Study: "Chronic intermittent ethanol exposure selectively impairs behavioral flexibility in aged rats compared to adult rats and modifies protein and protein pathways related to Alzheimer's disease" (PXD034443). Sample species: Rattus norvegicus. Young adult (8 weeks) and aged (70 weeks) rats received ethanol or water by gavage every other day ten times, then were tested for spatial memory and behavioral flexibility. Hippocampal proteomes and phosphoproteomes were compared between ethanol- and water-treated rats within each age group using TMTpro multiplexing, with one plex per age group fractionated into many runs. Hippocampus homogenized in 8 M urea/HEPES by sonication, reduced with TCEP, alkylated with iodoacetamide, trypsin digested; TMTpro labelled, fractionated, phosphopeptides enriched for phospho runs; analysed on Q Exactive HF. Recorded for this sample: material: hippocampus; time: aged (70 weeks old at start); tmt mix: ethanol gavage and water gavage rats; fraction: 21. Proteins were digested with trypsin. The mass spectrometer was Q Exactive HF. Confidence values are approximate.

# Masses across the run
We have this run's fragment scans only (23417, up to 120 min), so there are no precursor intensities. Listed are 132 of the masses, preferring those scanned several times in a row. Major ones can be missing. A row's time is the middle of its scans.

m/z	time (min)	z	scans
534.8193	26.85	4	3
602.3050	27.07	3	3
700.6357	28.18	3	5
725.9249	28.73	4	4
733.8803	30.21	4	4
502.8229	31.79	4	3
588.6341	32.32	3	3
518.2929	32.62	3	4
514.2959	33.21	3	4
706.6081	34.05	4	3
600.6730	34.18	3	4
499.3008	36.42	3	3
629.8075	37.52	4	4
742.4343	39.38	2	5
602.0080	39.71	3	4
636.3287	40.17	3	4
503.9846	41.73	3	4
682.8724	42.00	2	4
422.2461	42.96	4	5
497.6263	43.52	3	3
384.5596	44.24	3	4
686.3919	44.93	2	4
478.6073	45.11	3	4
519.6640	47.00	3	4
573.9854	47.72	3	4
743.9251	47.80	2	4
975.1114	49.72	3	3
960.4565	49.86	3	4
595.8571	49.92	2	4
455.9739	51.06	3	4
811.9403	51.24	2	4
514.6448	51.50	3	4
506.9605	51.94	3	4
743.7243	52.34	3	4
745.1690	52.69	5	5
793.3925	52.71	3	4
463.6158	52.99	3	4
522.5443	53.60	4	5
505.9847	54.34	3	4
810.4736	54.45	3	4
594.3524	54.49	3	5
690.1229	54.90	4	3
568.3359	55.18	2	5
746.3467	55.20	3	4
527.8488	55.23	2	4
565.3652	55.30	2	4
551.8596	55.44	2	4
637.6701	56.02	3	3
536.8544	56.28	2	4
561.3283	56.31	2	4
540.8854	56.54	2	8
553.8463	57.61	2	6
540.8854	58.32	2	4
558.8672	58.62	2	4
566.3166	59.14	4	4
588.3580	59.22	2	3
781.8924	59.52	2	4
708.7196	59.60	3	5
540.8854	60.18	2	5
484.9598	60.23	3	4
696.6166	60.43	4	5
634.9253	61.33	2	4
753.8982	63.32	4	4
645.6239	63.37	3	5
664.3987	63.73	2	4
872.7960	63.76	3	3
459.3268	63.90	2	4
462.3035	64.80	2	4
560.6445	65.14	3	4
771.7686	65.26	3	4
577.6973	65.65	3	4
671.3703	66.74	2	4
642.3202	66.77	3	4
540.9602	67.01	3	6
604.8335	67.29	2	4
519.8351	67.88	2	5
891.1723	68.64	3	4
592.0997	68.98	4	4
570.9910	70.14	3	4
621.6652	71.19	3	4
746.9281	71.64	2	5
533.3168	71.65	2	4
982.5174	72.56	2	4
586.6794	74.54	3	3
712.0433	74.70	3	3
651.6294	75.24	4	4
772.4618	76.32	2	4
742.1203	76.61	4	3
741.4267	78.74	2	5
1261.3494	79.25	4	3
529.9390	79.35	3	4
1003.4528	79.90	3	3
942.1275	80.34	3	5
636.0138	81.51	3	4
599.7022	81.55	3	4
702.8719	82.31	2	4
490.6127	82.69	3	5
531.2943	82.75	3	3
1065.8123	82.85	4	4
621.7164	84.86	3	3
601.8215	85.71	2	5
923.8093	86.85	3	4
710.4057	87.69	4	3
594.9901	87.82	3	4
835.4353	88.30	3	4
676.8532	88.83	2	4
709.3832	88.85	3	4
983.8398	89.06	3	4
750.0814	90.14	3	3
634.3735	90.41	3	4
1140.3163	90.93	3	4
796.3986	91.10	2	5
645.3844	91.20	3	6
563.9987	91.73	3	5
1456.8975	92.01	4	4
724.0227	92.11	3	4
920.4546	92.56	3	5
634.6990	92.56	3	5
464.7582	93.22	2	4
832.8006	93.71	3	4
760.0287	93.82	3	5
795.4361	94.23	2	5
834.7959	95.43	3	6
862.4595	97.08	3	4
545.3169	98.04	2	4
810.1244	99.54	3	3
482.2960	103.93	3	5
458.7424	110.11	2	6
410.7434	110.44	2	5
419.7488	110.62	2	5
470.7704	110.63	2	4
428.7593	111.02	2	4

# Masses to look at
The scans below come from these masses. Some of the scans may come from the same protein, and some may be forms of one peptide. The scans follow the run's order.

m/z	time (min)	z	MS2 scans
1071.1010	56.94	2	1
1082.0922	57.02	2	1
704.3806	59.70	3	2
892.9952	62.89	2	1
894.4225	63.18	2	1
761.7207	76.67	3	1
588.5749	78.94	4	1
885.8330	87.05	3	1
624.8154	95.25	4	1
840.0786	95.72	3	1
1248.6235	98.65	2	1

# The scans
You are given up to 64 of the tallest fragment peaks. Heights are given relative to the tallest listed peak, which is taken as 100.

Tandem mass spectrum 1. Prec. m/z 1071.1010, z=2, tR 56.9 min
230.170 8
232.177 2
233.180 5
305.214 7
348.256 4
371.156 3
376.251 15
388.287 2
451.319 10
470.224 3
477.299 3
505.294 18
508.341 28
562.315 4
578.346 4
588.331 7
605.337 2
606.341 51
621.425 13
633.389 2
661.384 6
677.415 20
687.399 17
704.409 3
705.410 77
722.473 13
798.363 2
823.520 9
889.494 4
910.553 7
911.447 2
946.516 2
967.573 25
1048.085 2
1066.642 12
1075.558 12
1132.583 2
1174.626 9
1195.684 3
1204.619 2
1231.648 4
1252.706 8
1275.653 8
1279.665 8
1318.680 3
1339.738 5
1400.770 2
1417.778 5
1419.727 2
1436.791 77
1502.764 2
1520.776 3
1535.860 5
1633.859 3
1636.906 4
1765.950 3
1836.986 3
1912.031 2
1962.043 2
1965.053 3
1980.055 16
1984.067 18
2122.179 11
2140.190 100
Matched peaks: y1 = 451.319; y2 = 508.341; y3 = 621.425; y4 = 722.473; y5 = 823.520; y6 = 910.553; y7 = 967.573; y8 = 1066.642; y9 = 1195.684; y10 = 1252.706; y11 = 1339.738; y12 = 1436.791; y13 = 1535.860; y14 = 1636.906; y15 = 1765.950; b1 = 376.251; b2 = 505.294; b3 = 606.341; b4 = 705.410; b6 = 889.494; b7 = 946.516; b8 = 1075.558; b9 = 1174.626; b10 = 1231.648; b11 = 1318.680; b12 = 1419.727; b13 = 1520.776; b14 = 1633.859; b3-H2O = 588.331; b4-H2O = 687.399; b13-H2O = 1502.764; a1 = 348.256; a2 = 477.299; a3 = 578.346; a4 = 677.415; internal PSGE = 371.156; internal PSGEV = 470.224; cleaved tag = 305.214
Candidate: (+304.21)-AETVPSGEVGSTTLGK(+304.21) (confident)
From: G protein-regulated inducer of neurite outgrowth 1 (Gprin1, A0A8I6AJM0)

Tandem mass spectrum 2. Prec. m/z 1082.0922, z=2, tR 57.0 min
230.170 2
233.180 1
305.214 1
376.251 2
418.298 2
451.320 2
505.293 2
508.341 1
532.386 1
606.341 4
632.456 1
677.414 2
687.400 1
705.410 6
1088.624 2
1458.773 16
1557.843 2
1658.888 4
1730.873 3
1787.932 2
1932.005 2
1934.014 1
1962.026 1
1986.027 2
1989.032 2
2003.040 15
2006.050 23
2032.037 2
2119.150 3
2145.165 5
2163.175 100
Matched peaks: y1 = 451.320; y2 = 508.341; y12 = 1458.773; y13 = 1557.843; y14 = 1658.888; y15 = 1787.932; b1 = 376.251; b2 = 505.293; b3 = 606.341; b4 = 705.410; b4-H2O = 687.400; a4 = 677.414; precursor = 2163.175; cleaved tag = 305.214
Candidate: (+304.21)-AETVPSGEVGSTTLGK(+304.21) with a sodium ion in place of a proton (+21.982 Da) (unlocalised) (tentative)
From: G protein-regulated inducer of neurite outgrowth 1 (Gprin1, A0A8I6AJM0), if the peptide is right

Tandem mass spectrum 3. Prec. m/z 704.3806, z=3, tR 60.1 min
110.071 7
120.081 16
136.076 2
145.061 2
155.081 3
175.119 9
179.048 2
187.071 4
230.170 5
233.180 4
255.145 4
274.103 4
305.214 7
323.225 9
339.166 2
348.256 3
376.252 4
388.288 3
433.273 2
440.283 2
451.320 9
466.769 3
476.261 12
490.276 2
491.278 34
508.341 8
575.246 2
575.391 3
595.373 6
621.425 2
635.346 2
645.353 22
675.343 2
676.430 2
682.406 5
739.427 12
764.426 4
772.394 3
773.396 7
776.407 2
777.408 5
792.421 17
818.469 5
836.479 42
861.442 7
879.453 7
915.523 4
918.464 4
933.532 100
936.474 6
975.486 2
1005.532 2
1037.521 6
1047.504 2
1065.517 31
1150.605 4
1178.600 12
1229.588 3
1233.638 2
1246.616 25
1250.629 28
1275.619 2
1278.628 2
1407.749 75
Matched peaks: y1 = 451.320; y2 = 508.341; y3 = 595.373; y4 = 682.406; y5 = 739.427; y6 = 836.479; y7 = 933.532; b1 = 376.252; b2 = 491.278; b4 = 645.353; b5 = 792.421; b6 = 879.453; b7 = 936.474; b8 = 1065.517; b9 = 1178.600; y6-H2O = 818.469; y7-H2O = 915.523; b6-H2O = 861.442; b7-H2O = 918.464; b8-H2O = 1047.504; a1 = 348.256; a5 = 764.426; a8 = 1037.521; a9 = 1150.605; internal SG = 145.061; internal PG = 155.081; internal GE = 187.071; internal SGE = 274.103; internal PPGS = 339.166; internal PGFSGE = 575.246; F immonium = 120.081; cleaved tag = 305.214
Candidate: (+304.21)-ADPGFSGELPPGSSGK(+304.21) (confident)
From: G protein-regulated inducer of neurite outgrowth 1 (Gprin1, A0A8I6AJM0)

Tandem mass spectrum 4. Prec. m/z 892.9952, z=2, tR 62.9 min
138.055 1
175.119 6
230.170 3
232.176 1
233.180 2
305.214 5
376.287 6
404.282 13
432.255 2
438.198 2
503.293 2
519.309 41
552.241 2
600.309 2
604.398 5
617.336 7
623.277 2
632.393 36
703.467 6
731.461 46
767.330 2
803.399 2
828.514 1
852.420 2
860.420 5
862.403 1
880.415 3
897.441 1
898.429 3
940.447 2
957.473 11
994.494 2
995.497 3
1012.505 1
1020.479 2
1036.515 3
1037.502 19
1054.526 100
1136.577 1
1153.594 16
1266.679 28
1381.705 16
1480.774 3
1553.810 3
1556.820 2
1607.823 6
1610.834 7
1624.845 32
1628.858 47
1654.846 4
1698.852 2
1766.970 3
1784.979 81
Matched peaks: y1 = 175.119; y4 = 432.255; y5 = 503.293; y6 = 617.336; y8 = 803.399; y9 = 860.420; y10 = 957.473; y11 = 1054.526; y12 = 1153.594; y13 = 1266.679; y14 = 1381.705; b1 = 404.282; b2 = 519.309; b3 = 632.393; b4 = 731.461; b5 = 828.514; y6-NH3 = 600.309; y10-NH3 = 940.447; y11-H2O = 1036.515; y11-NH3 = 1037.502; y12-NH3 = 1136.577; a1 = 376.287; a3 = 604.398; a4 = 703.467; precursor = 1784.979; internal PPGGE = 438.198; internal PPGGEN = 552.241; cleaved tag = 305.214
Candidate: (+304.21)-VDIVPPGGENAGSLR (confident)
From: G protein-regulated inducer of neurite outgrowth 1 (Gprin1, A0A8I6AJM0)

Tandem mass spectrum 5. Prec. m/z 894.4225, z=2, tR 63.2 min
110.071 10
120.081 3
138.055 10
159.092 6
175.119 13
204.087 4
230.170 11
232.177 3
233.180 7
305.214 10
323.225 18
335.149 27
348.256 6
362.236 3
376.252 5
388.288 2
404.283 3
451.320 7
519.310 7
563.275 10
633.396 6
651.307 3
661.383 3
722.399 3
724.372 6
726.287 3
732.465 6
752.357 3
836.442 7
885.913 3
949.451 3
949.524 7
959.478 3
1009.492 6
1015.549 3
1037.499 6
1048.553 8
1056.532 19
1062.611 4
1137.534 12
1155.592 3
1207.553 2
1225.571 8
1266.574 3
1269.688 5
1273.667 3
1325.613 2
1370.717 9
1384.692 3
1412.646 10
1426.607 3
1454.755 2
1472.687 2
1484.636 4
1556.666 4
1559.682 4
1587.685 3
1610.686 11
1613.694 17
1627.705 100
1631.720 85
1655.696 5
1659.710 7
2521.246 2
Matched peaks: y1 = 175.119; y4 = 563.275; y8 = 949.451; y10 = 1137.534; y11 = 1266.574; y12 = 1426.607; b1 = 362.236; b3 = 651.307; b4 = 752.357; b7 = 1009.492; b9 = 1225.571; b9-H2O = 1207.553; precursor-NH3²⁺ = 885.913; W immonium = 159.092; cleaved tag = 305.214
Candidate: (+304.21)-GC(+57.02)ETSGLSEWMAR (confident)
From: Na(+)/citrate cotransporter (Slc13a5, Q8CJ44)
Probably co-isolated: (+304.21)-ASSTANLIFEDC(+57.02)R/2 at m/z 894.45, with y2 = 335.149; b5 = 722.399; y5 = 726.287; b6 = 836.442; b7 = 949.524; b8 = 1062.611; y11 = 1325.613; y12 = 1412.646

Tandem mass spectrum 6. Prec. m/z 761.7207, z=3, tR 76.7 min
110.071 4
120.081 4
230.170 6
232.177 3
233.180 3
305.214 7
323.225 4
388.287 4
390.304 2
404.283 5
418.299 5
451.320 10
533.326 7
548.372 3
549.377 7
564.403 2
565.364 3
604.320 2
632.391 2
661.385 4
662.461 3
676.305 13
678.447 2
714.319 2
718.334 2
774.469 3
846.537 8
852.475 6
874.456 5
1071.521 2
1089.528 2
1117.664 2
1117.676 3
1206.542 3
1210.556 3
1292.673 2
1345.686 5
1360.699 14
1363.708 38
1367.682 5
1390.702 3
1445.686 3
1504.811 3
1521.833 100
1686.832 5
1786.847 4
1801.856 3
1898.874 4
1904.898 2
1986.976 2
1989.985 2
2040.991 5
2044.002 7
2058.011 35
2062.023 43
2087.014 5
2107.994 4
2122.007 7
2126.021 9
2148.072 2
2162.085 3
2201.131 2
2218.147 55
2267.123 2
Matched peaks: y1 = 451.320; y2 = 565.364; y5 = 852.475; b1 = 418.299; b2 = 533.326; b3 = 661.385; b4 = 774.469; y10-CH4SO = 1445.686; y12-CH4SO = 1686.832; y13-CH4SO = 1801.856; b9-CH4SO = 1367.682; a1 = 390.304; cleaved tag = 305.214
Candidate: (+304.21)-IDQLM(+15.99)IEMDGTENK(+304.21) with a sodium ion in place of a proton (+21.982 Da) (unlocalised) (doubtful); or (+304.21)-IDQLMIEM(+15.99)DGTENK(+304.21) with a sodium ion in place of a proton (+21.982 Da) (unlocalised) (doubtful)
Positional isomers that this scan does not fully resolve.
From: Alpha-enolase (Eno1, P04764), if the peptide is right

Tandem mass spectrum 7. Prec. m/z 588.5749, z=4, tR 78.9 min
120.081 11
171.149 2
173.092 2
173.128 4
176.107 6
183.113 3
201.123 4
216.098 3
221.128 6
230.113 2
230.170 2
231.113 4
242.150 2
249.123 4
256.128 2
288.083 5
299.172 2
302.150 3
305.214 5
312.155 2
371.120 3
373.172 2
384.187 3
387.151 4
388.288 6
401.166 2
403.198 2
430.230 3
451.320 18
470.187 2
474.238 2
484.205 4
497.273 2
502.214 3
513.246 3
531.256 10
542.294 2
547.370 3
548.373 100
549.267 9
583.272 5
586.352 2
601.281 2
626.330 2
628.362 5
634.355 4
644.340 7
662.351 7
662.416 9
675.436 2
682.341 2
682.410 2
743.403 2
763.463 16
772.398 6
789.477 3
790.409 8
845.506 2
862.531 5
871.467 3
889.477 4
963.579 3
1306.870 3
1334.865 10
Matched peaks: y1 = 451.320; y2 = 548.373; y3 = 662.416; y4 = 763.463; y5 = 862.531; y6 = 963.579; b2 = 249.123; b6 = 549.267; b7 = 662.351; b8 = 790.409; b9 = 889.477; y5-NH3 = 845.506; b2-H2O = 231.113; b3-H2O = 302.150; b4-H2O = 403.198; b5-H2O = 474.238; b6-H2O = 531.256; b7-H2O = 644.340; b8-H2O = 772.398; b9-H2O = 871.467; a2 = 221.128; a7 = 634.355; internal TA = 173.092; internal TV-CO = 173.128; internal TV-H2O = 183.113; internal TV = 201.123; internal TN = 216.098; internal TAG = 230.113; internal IQ = 242.150; internal GDD = 288.083; internal GIQ = 299.172; internal VGDD = 387.151; internal GDDL = 401.166; F immonium = 120.081; cleaved tag = 305.214
Candidate: FTATAGIQVVGDDLTVTNPK(+304.21) (confident)
From: Alpha-enolase (Eno1, P04764)

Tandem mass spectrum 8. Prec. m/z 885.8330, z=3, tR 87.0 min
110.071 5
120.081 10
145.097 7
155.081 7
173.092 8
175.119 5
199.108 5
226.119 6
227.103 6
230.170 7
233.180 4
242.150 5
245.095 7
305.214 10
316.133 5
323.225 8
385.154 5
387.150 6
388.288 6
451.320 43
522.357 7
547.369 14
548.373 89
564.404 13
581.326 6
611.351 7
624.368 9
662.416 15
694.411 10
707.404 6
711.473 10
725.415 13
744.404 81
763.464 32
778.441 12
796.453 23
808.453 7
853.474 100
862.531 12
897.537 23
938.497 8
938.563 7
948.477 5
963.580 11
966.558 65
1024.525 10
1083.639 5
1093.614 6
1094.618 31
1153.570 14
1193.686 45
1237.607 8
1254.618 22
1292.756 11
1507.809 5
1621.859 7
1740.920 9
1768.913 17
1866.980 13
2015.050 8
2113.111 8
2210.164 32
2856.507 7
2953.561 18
Against scan 7, this peptide measures about 304.21 Da heavier. The peaks in common include scan 7's y1, y2, y3, y4, y5 and y6. Moved by the same mass: scan 7's b6 to 853.474, b7 to 966.558, b8 to 1094.618, b9 to 1193.686.
Matched peaks: y1 = 451.320; y2 = 548.373; y3 = 662.416; y4 = 763.464; y5 = 862.531; y6 = 963.580; b3 = 624.368; b4 = 725.415; b5 = 796.453; b6 = 853.474; b7 = 966.558; b8 = 1094.618; b9 = 1193.686; b10 = 1292.756; b4-H2O = 707.404; b5-H2O = 778.441; a7 = 938.563; internal TA-CO = 145.097; internal TA-H2O = 155.081; internal TA = 173.092; internal IQ = 242.150; internal VGDD = 387.150; F immonium = 120.081; cleaved tag = 305.214
Candidate: (+304.21)-FTATAGIQVVGDDLTVTNPK(+304.21) (confident)
From: Alpha-enolase (Eno1, P04764)

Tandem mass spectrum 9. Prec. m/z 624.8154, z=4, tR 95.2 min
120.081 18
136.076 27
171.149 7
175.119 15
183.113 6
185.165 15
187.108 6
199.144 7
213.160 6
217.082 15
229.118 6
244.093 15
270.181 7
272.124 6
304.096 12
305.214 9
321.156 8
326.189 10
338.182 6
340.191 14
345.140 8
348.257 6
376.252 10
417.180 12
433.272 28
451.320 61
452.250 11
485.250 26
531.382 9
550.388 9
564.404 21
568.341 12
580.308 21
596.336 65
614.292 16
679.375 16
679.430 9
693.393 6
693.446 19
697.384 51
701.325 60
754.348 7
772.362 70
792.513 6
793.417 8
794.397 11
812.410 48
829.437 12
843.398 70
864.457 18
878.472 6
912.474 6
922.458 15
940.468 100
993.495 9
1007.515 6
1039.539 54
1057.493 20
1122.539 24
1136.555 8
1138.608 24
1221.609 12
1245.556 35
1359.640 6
Matched peaks: y1 = 175.119; y2 = 338.182; y3 = 485.250; y4 = 614.292; y5 = 701.325; y6 = 772.362; y7 = 843.398; y9 = 1057.493; y11 = 1245.556; b1 = 376.252; b2 = 433.272; b3 = 596.336; b4 = 697.384; b5 = 812.410; b6 = 940.468; b7 = 1039.539; b8 = 1138.608; y2-NH3 = 321.156; y6-H2O = 754.348; b4-H2O = 679.375; b5-H2O = 794.397; b6-H2O = 922.458; a1 = 348.257; a3 = 568.341; a6 = 912.474; internal VV-CO = 171.149; internal VI-CO = 185.165; internal VV = 199.144; internal VI = 213.160; internal TD = 217.082; internal DQ = 244.093; internal VIG = 270.181; internal GMD = 304.096; internal TDQ = 345.140; internal IGMD = 417.180; F immonium = 120.081; Y immonium = 136.076; cleaved tag = 305.214
Candidate: (+304.21)-AGYTDQVVIGMDVAASEFYR (confident)
From: Alpha-enolase (Eno1, P04764)

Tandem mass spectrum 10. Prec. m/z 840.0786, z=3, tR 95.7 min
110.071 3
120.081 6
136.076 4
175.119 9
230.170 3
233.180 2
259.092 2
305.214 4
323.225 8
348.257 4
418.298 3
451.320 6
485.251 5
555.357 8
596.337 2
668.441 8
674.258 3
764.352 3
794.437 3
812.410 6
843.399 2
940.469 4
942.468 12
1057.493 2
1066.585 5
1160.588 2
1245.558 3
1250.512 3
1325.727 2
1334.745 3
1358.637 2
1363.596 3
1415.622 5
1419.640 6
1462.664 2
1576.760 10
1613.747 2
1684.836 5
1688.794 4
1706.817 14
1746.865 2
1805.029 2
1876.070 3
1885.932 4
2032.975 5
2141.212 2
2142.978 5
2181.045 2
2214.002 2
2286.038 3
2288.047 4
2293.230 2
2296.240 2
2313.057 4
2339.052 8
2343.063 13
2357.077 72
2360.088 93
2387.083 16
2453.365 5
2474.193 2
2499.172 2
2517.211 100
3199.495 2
Matched peaks: nothing assigned
Candidate: unassigned

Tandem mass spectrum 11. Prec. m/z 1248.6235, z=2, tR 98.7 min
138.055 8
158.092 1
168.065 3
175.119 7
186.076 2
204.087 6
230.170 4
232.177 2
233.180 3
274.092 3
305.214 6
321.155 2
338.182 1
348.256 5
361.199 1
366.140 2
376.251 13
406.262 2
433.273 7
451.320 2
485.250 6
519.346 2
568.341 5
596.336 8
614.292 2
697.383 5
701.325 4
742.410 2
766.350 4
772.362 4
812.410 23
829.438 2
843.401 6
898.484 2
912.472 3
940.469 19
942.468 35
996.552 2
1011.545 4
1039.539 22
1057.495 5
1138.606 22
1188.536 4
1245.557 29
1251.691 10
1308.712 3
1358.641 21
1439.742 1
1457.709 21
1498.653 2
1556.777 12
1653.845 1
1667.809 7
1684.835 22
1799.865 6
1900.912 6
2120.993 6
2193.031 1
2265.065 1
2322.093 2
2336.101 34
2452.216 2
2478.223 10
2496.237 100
Same neutral mass as scan 9, at another charge, but 3 min later. Recurring here: that scan's y2, y3, y4, y5, y6, y7, y9 and y11.
Matched peaks: y1 = 175.119; y2 = 338.182; y3 = 485.250; y4 = 614.292; y5 = 701.325; y6 = 772.362; y7 = 843.401; y8 = 942.468; y9 = 1057.495; y10 = 1188.536; y11 = 1245.557; y12 = 1358.641; y13 = 1457.709; y14 = 1556.777; y15 = 1684.835; y16 = 1799.865; y17 = 1900.912; y19 = 2120.993; b1 = 376.251; b2 = 433.273; b3 = 596.336; b4 = 697.383; b5 = 812.410; b6 = 940.469; b7 = 1039.539; b8 = 1138.606; b9 = 1251.691; b10 = 1308.712; b11 = 1439.742; b13 = 1653.845; y1-NH3 = 158.092; y2-NH3 = 321.155; y15-NH3 = 1667.809; a1 = 348.256; a3 = 568.341; a6 = 912.472; a7 = 1011.545; precursor = 2496.237; cleaved tag = 305.214
Candidate: (+304.21)-AGYTDQVVIGMDVAASEFYR (confident)
From: Alpha-enolase (Eno1, P04764)

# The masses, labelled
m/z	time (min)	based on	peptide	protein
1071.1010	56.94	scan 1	(+304.21)-AETVPSGEVGSTTLGK(+304.21)	Gprin1
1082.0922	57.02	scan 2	(+304.21)-AETVPSGEVGSTTLGK(+304.21) and a sodium ion in place of a proton (+21.982 Da), position not fixed by the fragments (only a guess)	Gprin1, if the peptide is right
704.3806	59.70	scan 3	(+304.21)-ADPGFSGELPPGSSGK(+304.21)	Gprin1
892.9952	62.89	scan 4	(+304.21)-VDIVPPGGENAGSLR	Gprin1
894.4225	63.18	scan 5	(+304.21)-GC(+57.02)ETSGLSEWMAR	Slc13a5
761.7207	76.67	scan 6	(+304.21)-IDQLM(+15.99)IEMDGTENK(+304.21), carrying a sodium ion in place of a proton (+21.982 Da) at an undetermined site (only a guess)	Eno1, if the peptide is right
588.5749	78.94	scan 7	FTATAGIQVVGDDLTVTNPK(+304.21)	Eno1
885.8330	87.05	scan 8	(+304.21)-FTATAGIQVVGDDLTVTNPK(+304.21)	Eno1
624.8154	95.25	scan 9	(+304.21)-AGYTDQVVIGMDVAASEFYR	Eno1
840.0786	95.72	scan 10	unassigned	-
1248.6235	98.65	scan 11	(+304.21)-AGYTDQVVIGMDVAASEFYR	Eno1

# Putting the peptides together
- Scans 1, 3 and 4: 3 peptides of G protein-regulated inducer of neurite outgrowth 1 (Gprin1, A0A8I6AJM0). These scans cover residues 172-186, 233-248 and 478-493 of its 914 residues. Scan 2 may belong here too.
- Scans 7, 8, 9 and 11: 2 peptides of Alpha-enolase (Eno1, P04764). These scans cover residues 234-253 and 307-326 of its 434 residues. Scan 6 may belong here too.